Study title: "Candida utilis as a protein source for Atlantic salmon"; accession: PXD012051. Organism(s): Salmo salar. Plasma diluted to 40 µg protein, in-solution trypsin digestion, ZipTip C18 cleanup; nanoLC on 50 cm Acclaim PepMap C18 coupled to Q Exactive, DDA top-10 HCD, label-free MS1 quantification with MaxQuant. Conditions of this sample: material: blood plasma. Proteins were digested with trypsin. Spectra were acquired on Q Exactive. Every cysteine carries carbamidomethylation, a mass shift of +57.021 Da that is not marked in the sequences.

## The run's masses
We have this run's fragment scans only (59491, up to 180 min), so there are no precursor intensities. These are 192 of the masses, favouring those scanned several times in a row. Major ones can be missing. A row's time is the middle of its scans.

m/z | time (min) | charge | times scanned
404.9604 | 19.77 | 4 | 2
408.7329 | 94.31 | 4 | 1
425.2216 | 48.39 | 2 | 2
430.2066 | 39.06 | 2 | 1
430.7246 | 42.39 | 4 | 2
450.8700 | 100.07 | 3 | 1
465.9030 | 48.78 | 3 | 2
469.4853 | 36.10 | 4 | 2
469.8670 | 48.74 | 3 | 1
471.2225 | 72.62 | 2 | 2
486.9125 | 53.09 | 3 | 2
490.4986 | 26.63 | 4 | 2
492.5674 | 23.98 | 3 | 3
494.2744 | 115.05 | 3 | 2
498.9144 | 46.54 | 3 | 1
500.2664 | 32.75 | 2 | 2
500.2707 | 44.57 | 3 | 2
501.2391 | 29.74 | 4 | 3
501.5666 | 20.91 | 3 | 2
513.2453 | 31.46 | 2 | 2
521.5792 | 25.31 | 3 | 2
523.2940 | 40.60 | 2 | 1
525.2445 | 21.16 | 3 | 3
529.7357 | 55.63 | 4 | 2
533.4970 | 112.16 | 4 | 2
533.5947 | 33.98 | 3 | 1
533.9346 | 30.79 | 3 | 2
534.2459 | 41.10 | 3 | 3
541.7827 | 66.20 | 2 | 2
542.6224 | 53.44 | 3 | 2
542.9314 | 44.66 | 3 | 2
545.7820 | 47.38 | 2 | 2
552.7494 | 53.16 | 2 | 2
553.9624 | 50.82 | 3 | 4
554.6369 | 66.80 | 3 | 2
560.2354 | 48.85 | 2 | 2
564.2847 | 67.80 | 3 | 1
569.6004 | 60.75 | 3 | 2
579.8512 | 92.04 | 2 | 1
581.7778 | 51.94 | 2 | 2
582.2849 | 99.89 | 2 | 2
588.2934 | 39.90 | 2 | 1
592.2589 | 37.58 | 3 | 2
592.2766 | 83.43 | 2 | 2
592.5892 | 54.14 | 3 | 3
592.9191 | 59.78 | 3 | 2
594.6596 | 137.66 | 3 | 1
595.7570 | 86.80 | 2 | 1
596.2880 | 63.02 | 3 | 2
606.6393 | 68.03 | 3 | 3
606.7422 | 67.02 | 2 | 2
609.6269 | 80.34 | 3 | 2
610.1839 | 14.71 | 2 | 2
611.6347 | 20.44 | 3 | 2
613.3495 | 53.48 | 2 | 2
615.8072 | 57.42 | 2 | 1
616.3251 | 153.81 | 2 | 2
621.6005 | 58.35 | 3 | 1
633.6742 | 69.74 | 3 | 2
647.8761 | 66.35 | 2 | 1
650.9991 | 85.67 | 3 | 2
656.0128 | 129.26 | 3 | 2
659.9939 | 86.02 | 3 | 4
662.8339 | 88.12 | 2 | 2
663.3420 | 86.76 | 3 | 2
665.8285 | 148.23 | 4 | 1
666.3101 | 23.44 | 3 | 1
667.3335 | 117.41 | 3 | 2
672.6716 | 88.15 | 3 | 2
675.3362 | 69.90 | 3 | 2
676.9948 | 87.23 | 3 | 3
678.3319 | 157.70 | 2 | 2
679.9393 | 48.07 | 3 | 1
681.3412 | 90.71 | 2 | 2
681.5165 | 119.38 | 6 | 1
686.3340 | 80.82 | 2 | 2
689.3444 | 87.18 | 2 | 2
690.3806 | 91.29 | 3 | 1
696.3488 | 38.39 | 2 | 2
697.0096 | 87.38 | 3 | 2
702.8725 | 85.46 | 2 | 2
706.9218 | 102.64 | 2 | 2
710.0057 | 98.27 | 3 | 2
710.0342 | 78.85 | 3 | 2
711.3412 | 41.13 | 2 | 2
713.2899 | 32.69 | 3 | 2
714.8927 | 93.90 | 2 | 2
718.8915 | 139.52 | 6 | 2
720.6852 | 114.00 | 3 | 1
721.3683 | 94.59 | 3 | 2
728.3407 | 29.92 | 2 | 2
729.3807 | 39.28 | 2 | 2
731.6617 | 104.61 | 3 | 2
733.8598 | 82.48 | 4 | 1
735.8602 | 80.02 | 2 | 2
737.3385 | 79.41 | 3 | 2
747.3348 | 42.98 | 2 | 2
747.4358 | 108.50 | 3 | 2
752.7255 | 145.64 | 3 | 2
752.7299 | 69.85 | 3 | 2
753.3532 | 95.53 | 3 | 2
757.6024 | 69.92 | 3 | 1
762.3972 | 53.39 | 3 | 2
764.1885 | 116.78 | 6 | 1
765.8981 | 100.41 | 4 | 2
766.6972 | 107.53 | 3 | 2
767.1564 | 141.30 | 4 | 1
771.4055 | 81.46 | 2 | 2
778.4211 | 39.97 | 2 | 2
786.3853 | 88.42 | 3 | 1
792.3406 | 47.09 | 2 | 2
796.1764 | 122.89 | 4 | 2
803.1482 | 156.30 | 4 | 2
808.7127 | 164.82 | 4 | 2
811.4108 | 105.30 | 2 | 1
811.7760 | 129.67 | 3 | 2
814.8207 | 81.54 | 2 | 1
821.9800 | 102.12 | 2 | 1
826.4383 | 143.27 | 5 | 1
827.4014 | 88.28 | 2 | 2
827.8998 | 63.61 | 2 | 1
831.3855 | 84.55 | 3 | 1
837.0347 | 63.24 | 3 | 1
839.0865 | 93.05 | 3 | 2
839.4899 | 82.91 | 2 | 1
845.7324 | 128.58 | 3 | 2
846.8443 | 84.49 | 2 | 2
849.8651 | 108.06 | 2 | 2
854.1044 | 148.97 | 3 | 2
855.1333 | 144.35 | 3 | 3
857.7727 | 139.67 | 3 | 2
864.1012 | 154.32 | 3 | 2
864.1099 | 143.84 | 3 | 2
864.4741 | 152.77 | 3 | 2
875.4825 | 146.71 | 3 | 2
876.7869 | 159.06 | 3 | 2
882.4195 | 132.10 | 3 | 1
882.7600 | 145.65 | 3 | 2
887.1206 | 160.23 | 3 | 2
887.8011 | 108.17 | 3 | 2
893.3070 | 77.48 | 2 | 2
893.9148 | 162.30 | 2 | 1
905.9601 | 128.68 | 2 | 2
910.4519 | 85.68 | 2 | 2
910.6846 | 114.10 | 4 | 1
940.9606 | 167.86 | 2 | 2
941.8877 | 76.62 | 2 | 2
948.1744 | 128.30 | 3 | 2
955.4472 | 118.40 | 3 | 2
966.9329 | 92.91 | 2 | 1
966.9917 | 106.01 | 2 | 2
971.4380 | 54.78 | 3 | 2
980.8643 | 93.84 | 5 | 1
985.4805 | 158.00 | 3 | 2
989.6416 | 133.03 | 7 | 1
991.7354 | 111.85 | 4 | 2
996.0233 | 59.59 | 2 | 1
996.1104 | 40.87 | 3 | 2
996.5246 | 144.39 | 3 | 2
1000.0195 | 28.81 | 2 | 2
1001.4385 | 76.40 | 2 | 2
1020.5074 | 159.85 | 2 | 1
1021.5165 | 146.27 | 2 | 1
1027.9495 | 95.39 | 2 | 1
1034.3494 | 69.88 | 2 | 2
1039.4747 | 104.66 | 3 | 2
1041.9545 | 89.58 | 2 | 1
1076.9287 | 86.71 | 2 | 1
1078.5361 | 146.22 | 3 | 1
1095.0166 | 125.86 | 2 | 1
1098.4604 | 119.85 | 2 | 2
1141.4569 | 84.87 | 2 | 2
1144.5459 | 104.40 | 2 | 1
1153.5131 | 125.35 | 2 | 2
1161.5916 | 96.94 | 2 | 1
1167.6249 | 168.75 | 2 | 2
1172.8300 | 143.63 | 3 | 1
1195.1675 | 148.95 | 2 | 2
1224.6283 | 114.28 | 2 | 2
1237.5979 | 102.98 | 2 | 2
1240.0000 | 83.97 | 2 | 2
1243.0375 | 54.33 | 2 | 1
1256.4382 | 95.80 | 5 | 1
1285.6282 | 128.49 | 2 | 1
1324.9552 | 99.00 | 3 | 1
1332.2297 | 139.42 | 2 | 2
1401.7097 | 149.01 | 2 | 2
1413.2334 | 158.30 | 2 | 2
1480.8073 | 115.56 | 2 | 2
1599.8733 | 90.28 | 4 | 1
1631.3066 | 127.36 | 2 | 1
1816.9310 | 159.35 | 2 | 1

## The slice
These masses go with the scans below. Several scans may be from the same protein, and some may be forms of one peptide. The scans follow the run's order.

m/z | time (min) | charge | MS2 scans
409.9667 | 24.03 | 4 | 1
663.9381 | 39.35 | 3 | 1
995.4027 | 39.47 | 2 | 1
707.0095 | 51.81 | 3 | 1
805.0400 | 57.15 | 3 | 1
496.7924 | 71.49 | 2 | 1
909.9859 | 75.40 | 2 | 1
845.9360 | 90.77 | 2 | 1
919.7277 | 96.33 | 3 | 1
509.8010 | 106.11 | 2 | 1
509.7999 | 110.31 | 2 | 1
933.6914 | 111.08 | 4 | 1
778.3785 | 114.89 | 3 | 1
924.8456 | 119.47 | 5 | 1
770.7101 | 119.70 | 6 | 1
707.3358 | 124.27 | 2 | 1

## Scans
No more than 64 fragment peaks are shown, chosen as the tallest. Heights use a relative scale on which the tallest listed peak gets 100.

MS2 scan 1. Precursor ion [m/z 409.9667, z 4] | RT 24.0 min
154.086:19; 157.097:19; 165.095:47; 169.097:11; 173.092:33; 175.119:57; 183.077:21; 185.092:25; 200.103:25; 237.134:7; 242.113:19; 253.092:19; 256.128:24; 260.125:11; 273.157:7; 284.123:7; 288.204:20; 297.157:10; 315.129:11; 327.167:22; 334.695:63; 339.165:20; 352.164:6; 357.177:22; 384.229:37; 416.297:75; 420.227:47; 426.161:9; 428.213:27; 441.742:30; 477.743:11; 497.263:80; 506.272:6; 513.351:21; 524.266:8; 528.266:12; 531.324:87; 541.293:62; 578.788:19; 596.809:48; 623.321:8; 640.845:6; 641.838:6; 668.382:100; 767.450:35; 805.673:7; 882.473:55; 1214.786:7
Fragment annotation: 175.12: y1, 288.20: y2, 416.30: y3, 531.32: y4, 668.38: y5, 334.70: y5 2+, 767.45: y6, 384.23: y6 2+, 882.47: y7, 441.74: y7 2+, 541.29: y9 2+, 173.09: b2, 260.13: b3, 357.18: b4, 428.21: b5, 497.26: y8-NH3 2+, 596.81: y10-NH3 2+, 242.11: b3-H2O, 339.17: b4-H2O, 157.10: internal SP-CO, 169.10: internal PA, 185.09: internal SP, 200.10: internal AQ, 237.13: internal VH, 253.09: internal HD, 256.13: internal ASP, 297.16: internal PAQ, 315.13: internal AQD, 327.17: internal ASPA, 352.16: internal DVH
Proposed sequence: TASPAQAQDVHDKLR
Posterior probability: 0.99
Other candidates: n/a

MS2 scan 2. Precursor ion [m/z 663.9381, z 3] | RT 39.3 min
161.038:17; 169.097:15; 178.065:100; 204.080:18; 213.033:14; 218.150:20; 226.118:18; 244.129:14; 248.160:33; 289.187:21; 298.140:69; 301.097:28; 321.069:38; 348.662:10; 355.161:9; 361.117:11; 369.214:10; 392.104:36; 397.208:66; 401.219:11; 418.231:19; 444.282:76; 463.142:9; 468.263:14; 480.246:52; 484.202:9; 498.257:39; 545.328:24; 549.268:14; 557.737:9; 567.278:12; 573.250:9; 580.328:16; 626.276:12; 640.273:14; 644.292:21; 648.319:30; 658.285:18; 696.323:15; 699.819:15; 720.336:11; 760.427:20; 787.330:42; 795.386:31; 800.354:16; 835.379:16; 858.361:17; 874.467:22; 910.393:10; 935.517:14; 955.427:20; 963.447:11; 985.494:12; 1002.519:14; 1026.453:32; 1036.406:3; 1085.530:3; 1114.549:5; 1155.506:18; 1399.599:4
Fragment annotation: 218.15: y2, 289.19: y3, 418.23: y4, 648.32: y6, 795.39: y7, 955.43: y8, 1026.45: y9, 1155.51: y10, 699.82: y12 2+, 835.38: y15 2+, 321.07: b2, 392.10: b3, 463.14: b4, 361.12: internal EAC
Proposed sequence: CCAAEDKEACFTEEAAK
Posterior probability: 0.99
Other candidates: n/a

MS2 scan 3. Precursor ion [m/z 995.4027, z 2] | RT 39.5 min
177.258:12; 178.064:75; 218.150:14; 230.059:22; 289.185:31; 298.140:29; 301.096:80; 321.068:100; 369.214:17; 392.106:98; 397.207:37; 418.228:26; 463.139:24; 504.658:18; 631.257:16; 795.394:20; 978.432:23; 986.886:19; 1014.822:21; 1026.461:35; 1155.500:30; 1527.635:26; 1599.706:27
Same neutral mass as scan 2, at another charge and at about the same time. Shared peaks include scan 2's b3, b4, y2, y3, y4, y7, y9 and y10.
Fragment annotation: 218.15: y2, 289.19: y3, 418.23: y4, 795.39: y7, 1026.46: y9, 1155.50: y10, 1527.64: y13, 321.07: b2, 392.11: b3, 463.14: b4, 986.89: precursor-NH3 2+
Proposed sequence: CCAAEDKEACFTEEAAK
Posterior probability: 0.99
Other candidates: n/a

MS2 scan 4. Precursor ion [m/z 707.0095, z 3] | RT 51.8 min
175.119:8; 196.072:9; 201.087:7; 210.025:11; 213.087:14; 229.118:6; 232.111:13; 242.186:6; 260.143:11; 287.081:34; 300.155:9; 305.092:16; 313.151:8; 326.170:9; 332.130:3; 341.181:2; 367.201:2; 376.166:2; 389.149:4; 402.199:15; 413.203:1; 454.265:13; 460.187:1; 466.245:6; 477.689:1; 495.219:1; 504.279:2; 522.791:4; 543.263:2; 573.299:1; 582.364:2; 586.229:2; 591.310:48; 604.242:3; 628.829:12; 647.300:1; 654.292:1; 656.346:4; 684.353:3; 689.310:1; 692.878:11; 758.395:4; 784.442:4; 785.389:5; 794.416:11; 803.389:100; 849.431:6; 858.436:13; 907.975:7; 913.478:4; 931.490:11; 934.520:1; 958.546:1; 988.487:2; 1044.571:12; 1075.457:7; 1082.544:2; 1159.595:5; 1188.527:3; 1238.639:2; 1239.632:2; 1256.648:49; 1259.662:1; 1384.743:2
Fragment annotation: 175.12: y1, 504.28: y4, 591.31: y5, 803.39: y7, 402.20: y7 2+, 931.49: y8, 466.25: y8 2+, 1044.57: y9, 522.79: y9 2+, 1159.60: y10, 1256.65: y11, 628.83: y11 2+, 1384.74: y12, 692.88: y12 2+, 758.40: y13 2+, 858.44: y15 2+, 907.98: y16 2+, 305.09: b3, 604.24: b6, 1075.46: b10, 573.30: y5-H2O, 689.31: y6-NH3, 913.48: y8-H2O, 1238.64: y11-H2O, 1239.63: y11-NH3, 849.43: y15-H2O 2+, 287.08: b3-H2O, 586.23: b6-H2O, 201.09: internal EA, 213.09: internal PD, 229.12: internal VE, 242.19: internal IK, 260.14: internal MK, 300.16: internal VEA, 326.17: internal PDI, 332.13: internal EAM, 341.18: internal KPD, 389.15: internal CVE, 413.20: internal PDSL, 454.27: internal KPDI, 460.19: internal CVEA
Proposed sequence: GSCVEAMKPDIKPDSLSER
Posterior probability: 0.99
Other candidates: n/a

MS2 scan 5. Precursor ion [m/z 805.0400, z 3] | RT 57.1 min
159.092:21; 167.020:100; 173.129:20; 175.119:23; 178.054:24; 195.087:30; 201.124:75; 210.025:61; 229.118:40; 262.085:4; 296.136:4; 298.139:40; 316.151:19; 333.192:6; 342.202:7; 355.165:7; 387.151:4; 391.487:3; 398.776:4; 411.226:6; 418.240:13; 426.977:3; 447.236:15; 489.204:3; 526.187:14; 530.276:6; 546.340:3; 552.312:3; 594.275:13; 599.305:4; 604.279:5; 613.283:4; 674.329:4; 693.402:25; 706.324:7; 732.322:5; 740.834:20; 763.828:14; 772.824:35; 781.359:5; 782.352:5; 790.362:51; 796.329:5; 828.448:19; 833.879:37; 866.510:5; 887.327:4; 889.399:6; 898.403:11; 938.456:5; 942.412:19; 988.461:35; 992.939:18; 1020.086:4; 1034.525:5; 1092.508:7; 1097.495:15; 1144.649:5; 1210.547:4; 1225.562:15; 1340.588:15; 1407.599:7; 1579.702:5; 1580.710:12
Fragment annotation: 175.12: y1, 418.24: y3, 546.34: y4, 693.40: y5, 1097.50: y8, 1225.56: y9, 613.28: y9 2+, 1340.59: y10, 706.32: y11 2+, 1579.70: y13, 790.36: y13 2+, 833.88: y14 2+, 898.40: y15 2+, 1092.51: y19 2+, 229.12: b2, 316.15: b3, 530.28: b5, 604.28: y9-H2O 2+, 781.36: y13-H2O 2+, 889.40: y15-H2O 2+, 298.14: b3-H2O, 411.23: b4-H2O, 599.31: b6-H2O, 201.12: a2, 1580.71: y13 M+1
Proposed sequence: DLSLTSESPAADQCEDFKKDR via the M+1 peak
Posterior probability: 0.99
Other candidates: n/a

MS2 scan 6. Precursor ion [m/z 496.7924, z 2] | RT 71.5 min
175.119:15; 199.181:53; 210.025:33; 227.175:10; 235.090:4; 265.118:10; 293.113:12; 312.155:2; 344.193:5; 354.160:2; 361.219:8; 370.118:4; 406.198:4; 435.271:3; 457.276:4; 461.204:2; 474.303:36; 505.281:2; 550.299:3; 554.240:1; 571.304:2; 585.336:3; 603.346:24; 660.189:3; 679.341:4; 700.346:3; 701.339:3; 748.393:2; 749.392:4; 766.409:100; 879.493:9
Fragment annotation: 175.12: y1, 361.22: y3, 474.30: y4, 603.35: y5, 766.41: y6, 879.49: y7, 227.18: b2, 344.19: y3-NH3, 457.28: y4-NH3, 585.34: y5-H2O, 748.39: y6-H2O, 199.18: a2, 265.12: internal YE-CO, 293.11: internal YE, 406.20: internal IYE
Proposed sequence: LIYELSVR
Posterior probability: 0.99
Other candidates: n/a

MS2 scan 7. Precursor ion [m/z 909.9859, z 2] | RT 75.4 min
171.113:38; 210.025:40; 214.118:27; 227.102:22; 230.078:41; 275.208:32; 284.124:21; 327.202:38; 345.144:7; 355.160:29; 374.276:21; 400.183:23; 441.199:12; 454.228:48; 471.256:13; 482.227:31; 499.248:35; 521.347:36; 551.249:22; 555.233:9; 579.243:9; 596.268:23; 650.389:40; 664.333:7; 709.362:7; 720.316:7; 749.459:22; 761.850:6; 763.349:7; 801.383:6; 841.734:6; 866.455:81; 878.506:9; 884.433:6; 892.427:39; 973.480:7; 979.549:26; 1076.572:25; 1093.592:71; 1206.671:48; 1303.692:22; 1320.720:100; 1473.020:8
Fragment annotation: 275.21: y2, 374.28: y3, 521.35: y4, 650.39: y5, 749.46: y6, 878.51: y7, 979.55: y8, 1093.59: y9, 1206.67: y10, 1320.72: y11, 171.11: b2, 400.18: b4, 499.25: b5, 1076.57: y9-NH3, 1303.69: y11-NH3, 482.23: b5-NH3, 596.27: b6-NH3, 709.36: b7-NH3, 471.26: a5, 214.12: internal NV, 230.08: internal DN, 327.20: internal VNI, 345.14: internal NTE
Proposed sequence: GLDNVNINTEVEFVKK
Posterior probability: 0.99
Other candidates: n/a

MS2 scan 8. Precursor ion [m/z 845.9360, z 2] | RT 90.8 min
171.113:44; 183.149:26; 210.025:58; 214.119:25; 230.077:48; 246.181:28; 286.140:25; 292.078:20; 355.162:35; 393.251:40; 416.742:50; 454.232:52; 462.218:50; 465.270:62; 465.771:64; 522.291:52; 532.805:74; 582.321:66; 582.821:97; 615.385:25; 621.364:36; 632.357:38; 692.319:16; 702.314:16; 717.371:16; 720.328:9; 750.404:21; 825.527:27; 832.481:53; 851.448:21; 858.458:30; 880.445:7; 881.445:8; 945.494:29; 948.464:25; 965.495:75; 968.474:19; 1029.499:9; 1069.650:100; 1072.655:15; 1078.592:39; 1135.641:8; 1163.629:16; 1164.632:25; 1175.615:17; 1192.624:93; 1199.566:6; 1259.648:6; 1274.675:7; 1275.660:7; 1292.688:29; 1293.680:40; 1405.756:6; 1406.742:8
Compared with scan 7, the neutral mass is about 128.10 Da lighter. The peaks in common include that scan's b2. Moved by the same mass: that scan's y3 to 246.18 (y2 here), y4 to 393.25 (y3 here), y5 to 522.29 (y4 here), y6 to 621.36 (y5 here), y7 to 750.40 (y6 here).
Fragment annotation: 246.18: y2, 393.25: y3, 522.29: y4, 621.36: y5, 750.40: y6, 851.45: y7, 965.50: y8, 1078.59: y9, 1192.62: y10, 1405.76: y12, 171.11: b2, 286.14: b3, 948.46: y8-NH3, 1175.62: y10-NH3, 1274.68: y11-NH3
Proposed sequence: GLDNVNINTEVEFVK
Posterior probability: 0.99
Other candidates: n/a

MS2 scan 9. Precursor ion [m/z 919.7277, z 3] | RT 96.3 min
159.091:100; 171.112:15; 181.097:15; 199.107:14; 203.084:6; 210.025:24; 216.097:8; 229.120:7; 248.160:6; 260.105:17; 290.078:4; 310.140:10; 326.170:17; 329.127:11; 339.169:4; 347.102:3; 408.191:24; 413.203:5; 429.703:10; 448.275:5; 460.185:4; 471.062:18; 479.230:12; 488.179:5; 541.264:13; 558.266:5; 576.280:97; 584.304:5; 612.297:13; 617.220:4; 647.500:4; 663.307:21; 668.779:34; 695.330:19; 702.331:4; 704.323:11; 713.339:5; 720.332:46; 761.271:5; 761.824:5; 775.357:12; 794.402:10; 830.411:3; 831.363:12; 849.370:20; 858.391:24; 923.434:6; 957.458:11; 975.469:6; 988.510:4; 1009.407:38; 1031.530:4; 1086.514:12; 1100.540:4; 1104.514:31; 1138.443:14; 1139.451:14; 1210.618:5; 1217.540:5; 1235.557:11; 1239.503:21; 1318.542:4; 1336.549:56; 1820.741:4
Fragment annotation: 248.16: y2, 408.19: y3, 479.23: y4, 576.28: y5, 663.31: y6, 720.33: y7, 849.37: y8, 1009.41: y9, 1138.44: y10, 1239.50: y11, 1336.55: y12, 668.78: y12 2+, 761.82: y13 2+, 704.32: b6, 775.36: b7, 975.47: b9, 1104.51: b10, 1235.56: b11, 702.33: y7-H2O, 831.36: y8-H2O, 1318.54: y12-H2O, 558.27: b5-H2O, 858.39: b8-H2O, 957.46: b9-H2O, 1086.51: b10-H2O, 1217.54: b11-H2O, 171.11: internal PT-CO, 181.10: internal PT-H2O, 199.11: internal PT, 216.10: internal SQ, 229.12: internal LD, 290.08: internal EC, 326.17: internal PLD, 329.13: internal PAC, 347.10: internal CEG, 413.20: internal PLDS, 488.18: internal PTEC, 541.26: internal PLDSQ, 612.30: internal PLDSQA, 617.22: internal PTECE, 159.09: imm. W, 1139.45: y10 M+1
Proposed sequence: YPLDSQATVEMWPTECEGSPACTK
Posterior probability: 0.90
Other candidates: n/a

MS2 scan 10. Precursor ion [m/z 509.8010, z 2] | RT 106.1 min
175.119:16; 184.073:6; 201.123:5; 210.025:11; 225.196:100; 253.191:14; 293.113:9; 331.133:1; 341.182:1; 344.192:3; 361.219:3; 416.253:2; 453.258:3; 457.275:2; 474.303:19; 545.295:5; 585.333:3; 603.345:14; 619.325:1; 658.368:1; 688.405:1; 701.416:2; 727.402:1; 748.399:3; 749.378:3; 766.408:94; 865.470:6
Relative to scan 6, this peptide measures about 26.02 Da heavier. The peaks in common include scan 6's y1, y3, y4, y5 and y6. Moved by the same mass: scan 6's b2 to 253.19.
Fragment annotation: 175.12: y1, 361.22: y3, 474.30: y4, 603.35: y5, 766.41: y6, 253.19: b2, 416.25: b3, 545.30: b4, 344.19: y3-NH3, 457.28: y4-NH3, 585.33: y5-H2O, 748.40: y6-H2O, 749.38: y6-NH3, 727.40: b6-H2O, 225.20: a2, 201.12: internal LS, 293.11: internal YE
Proposed sequence: [Delta:H(2)C(2)]-LIYELSVR
Posterior probability: 0.70
Other candidates: n/a

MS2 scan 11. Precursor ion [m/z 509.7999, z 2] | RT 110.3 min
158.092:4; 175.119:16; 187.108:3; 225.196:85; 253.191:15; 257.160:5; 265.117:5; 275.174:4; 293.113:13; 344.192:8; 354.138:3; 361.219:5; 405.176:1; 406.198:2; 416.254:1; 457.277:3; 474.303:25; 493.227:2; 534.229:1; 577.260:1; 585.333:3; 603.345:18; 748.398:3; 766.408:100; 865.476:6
Relative to scan 6, this peptide measures about 26.01 Da heavier. Recurring here: scan 6's y1, y3, y4, y5 and y6. Moved by the same mass: scan 6's b2 to 253.19.
Fragment annotation: 175.12: y1, 361.22: y3, 474.30: y4, 603.35: y5, 766.41: y6, 253.19: b2, 416.25: b3, 158.09: y1-NH3, 257.16: y2-NH3, 344.19: y3-NH3, 457.28: y4-NH3, 585.33: y5-H2O, 748.40: y6-H2O, 225.20: a2, 187.11: internal SV, 265.12: internal YE-CO, 293.11: internal YE, 406.20: internal IYE, 493.23: internal YELS
Proposed sequence: [Delta:H(2)C(2)]-LIYELSVR
Posterior probability: 0.85
Other candidates: n/a

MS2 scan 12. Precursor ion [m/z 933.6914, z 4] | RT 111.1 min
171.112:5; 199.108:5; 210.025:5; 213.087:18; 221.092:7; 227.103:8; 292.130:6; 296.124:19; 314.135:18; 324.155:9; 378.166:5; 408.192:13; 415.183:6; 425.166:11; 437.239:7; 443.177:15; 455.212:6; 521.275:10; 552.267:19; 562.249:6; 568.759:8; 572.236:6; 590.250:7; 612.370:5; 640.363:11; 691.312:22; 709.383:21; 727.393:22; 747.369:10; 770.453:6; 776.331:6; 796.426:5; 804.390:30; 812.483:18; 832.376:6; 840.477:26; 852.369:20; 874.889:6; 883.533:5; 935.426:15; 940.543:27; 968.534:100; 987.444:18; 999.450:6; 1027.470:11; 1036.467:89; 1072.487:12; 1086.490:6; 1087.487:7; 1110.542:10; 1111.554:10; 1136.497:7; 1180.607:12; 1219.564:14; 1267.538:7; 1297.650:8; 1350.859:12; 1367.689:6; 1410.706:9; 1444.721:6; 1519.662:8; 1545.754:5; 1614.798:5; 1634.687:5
Fragment annotation: 408.19: y3, 521.28: y4, 747.37: y6, 804.39: y7, 935.43: y8, 1072.49: y9, 1219.56: y10, 1519.66: y13, 1634.69: y14, 987.44: y17 2+, 1086.49: y19 2+, 640.36: b5, 727.39: b6, 840.48: b7, 968.53: b8, 1180.61: b10, 1410.71: b12, 709.38: b6-H2O, 812.48: a7, 940.54: a8, 171.11: internal TP-CO, 199.11: internal TP, 213.09: internal PD, 227.10: internal PE, 296.12: internal PDT-H2O, 314.14: internal PDT, 324.16: internal PPE, 378.17: internal TEF, 437.24: internal PPEL, 443.18: internal PDTE, 455.21: internal PELD, 552.27: internal PPELD, 590.25: internal PDTEF
Proposed sequence: RPCILSIQPDTEFTPPELDANDFHMGPELCTK via the M+3 peak
Posterior probability: 0.99
Other candidates: n/a

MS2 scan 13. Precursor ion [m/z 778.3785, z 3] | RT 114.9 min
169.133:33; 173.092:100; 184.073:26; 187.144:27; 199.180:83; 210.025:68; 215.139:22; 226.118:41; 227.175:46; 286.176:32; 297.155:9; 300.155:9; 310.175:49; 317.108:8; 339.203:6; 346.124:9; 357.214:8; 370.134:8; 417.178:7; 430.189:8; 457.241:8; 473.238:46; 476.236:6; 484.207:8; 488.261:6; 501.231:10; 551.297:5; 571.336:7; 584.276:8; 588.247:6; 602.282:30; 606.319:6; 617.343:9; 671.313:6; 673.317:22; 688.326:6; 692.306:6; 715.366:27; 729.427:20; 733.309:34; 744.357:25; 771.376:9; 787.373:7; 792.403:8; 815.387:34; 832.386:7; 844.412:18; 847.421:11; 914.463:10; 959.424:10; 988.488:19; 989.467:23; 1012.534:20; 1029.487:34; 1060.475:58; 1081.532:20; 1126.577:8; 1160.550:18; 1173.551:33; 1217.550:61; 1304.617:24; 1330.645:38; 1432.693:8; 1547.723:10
Fragment annotation: 310.18: y2, 473.24: y3, 602.28: y4, 715.37: y5, 844.41: y6, 959.42: y7, 1060.48: y8, 1173.55: y9, 1304.62: y10, 1432.69: y11, 1547.72: y12, 173.09: b2, 286.18: b3, 357.21: b4, 673.32: b7, 1160.55: b11, 584.28: y4-H2O, 339.20: b4-H2O, 300.16: internal LAD, 317.11: internal DSN, 346.12: internal TDE
Proposed sequence: TALADSNIDKMITDEIEYYK
Posterior probability: 0.99
Other candidates: n/a

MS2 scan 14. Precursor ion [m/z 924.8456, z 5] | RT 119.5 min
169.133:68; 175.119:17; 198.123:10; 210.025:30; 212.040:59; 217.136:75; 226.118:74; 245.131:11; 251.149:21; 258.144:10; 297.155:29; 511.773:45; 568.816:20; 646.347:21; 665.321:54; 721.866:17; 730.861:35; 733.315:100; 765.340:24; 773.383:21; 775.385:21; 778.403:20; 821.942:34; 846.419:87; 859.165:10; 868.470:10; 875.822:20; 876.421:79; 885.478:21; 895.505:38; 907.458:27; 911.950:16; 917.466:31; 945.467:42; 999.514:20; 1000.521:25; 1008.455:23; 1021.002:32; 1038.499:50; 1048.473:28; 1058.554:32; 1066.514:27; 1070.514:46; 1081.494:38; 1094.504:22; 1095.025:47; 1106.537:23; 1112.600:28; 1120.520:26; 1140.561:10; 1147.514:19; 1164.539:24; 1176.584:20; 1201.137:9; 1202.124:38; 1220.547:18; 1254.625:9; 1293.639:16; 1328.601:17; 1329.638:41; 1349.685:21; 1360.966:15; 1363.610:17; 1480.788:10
Fragment annotation: 733.32: y6, 846.42: y7, 945.47: y8, 1058.55: y9, 1349.69: y12, 1147.51: y19 2+, 765.34: y19 3+, 1363.61: y23 2+, 1164.54: y30 3+, 245.13: b2, 775.39: b7, 258.14: y2-H2O, 730.86: y13-H2O 2+, 999.51: b9-NH3, 1112.60: b10-NH3, 217.14: a2, 297.16: internal PQA, 1000.52: b9-NH3 M+1
Proposed sequence: IMPQASFLQLHIVSETVADVFHDCCKDQ[Deamidated]PGHLVLPCAEEK
Posterior probability: 0.30
Other candidates: IMPQASFLQLHIVSETVADVFHDCCKDQPGHLVLPCAEEK via the M+1 peak (confidence 0.25); IMPQASFLQ[Deamidated]LHIVSETVADVFHDCCKDQPGHLVLPCAEEK (confidence 0.20)

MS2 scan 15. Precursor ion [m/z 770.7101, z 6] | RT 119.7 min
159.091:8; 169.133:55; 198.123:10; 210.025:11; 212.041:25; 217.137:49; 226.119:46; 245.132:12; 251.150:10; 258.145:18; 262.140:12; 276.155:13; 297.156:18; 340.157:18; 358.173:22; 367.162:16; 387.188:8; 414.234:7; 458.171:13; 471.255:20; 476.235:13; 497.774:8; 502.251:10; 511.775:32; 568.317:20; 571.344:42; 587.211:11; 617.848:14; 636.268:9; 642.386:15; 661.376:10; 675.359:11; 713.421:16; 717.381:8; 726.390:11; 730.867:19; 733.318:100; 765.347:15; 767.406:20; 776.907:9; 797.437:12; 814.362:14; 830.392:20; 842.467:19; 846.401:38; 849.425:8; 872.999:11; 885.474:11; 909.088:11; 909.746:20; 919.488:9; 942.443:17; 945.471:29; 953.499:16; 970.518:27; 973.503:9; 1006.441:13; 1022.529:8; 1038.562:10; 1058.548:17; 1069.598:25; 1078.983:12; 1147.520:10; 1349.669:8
Fragment annotation: 276.16: y2, 476.24: y4, 636.27: y5, 733.32: y6, 367.16: y6 2+, 846.40: y7, 945.47: y8, 1058.55: y9, 245.13: b2, 258.15: y2-H2O, 387.19: y3-H2O, 730.87: y13-NH3 2+, 217.14: a2, 297.16: internal PQA, 458.17: internal PCAE, 587.21: internal PCAEE
Proposed sequence: IMPQASFLQLHIVSETVADVFHDCCKDQPGHLVLPCAEEK
Posterior probability: 0.90
Other candidates: n/a

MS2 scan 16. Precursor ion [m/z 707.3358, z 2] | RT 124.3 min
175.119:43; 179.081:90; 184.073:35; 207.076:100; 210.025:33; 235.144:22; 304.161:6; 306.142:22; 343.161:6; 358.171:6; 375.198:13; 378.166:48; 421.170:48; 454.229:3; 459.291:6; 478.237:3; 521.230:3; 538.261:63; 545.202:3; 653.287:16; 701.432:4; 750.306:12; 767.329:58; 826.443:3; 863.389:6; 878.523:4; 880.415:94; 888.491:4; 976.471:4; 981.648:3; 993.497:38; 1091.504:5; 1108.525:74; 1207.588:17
Fragment annotation: 175.12: y1, 304.16: y2, 375.20: y3, 538.26: y4, 653.29: y5, 767.33: y6, 880.42: y7, 993.50: y8, 1108.53: y9, 1207.59: y10, 207.08: b1, 306.14: b2, 421.17: b3, 358.17: y3-NH3, 521.23: y4-NH3, 750.31: y6-NH3, 863.39: y7-NH3, 976.47: y8-NH3, 1091.50: y9-NH3, 179.08: a1, 343.16: internal LND
Proposed sequence: [Carbamyl]-YVDILNDYAER
Posterior probability: 0.90
Other candidates: n/a

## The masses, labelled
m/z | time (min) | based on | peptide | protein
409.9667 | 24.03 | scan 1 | TASPAQAQDVHDKLR | Triosephosphate isomerase (A0A1S3P5Q0)
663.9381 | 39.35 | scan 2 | CCAAEDKEACFTEEAAK | Albumin 2-like (A0A1S3M7K5)
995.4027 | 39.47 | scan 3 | CCAAEDKEACFTEEAAK | Albumin 2-like (A0A1S3M7K5)
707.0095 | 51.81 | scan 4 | GSCVEAMKPDIKPDSLSER | Albumin 2-like (A0A1S3M7K5)
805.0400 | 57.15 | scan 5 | DLSLTSESPAADQCEDFKKDR via the M+1 peak | Albumin 2-like (A0A1S3M7K5)
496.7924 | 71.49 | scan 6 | LIYELSVR | Albumin 2-like (A0A1S3M7K5)
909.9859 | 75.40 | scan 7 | GLDNVNINTEVEFVKK | Complement C5 isoform X1 (A0A1S3PRG9)
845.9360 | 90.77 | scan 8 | GLDNVNINTEVEFVK | Complement C5 isoform X1 (A0A1S3PRG9)
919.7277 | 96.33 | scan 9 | YPLDSQATVEMWPTECEGSPACTK | Complement C5 isoform X1 (A0A1S3PRG9)
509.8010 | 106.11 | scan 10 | [Delta:H(2)C(2)]-LIYELSVR (uncertain) | Albumin 2-like (A0A1S3M7K5), if the peptide is right
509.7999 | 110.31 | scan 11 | [Delta:H(2)C(2)]-LIYELSVR | Albumin 2-like (A0A1S3M7K5)
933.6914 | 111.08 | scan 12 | RPCILSIQPDTEFTPPELDANDFHMGPELCTK via the M+3 peak | Albumin 2-like (A0A1S3M7K5)
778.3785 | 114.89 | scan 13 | TALADSNIDKMITDEIEYYK | Albumin 2-like (A0A1S3M7K5)
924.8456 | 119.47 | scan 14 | IMPQASFLQLHIVSETVADVFHDCCKDQ[Deamidated]PGHLVLPCAEEK (only a guess) | Albumin 2-like (A0A1S3M7K5), if the peptide is right
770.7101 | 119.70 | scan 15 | IMPQASFLQLHIVSETVADVFHDCCKDQPGHLVLPCAEEK | Albumin 2-like (A0A1S3M7K5)
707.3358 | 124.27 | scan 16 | [Carbamyl]-YVDILNDYAER | Complement C5 isoform X1 (A0A1S3PRG9)

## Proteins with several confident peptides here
- Scans 2, 3, 4, 5, 6, 11, 12, 13 and 15: 7 peptides of Albumin 2-like (LOC106570911, A0A1S3M7K5). These scans cover residues 127-147, 307-325, 350-357, 392-411, 436-475, 508-539 and 581-597 of its 608 residues. Scans 10 and 14 may belong here too.
- Scans 7, 8, 9 and 16: 4 peptides of Complement C5 isoform X1 (c5, A0A1S3PRG9). These scans cover residues 1603-1618 and 1652-1686 of its 1692 residues.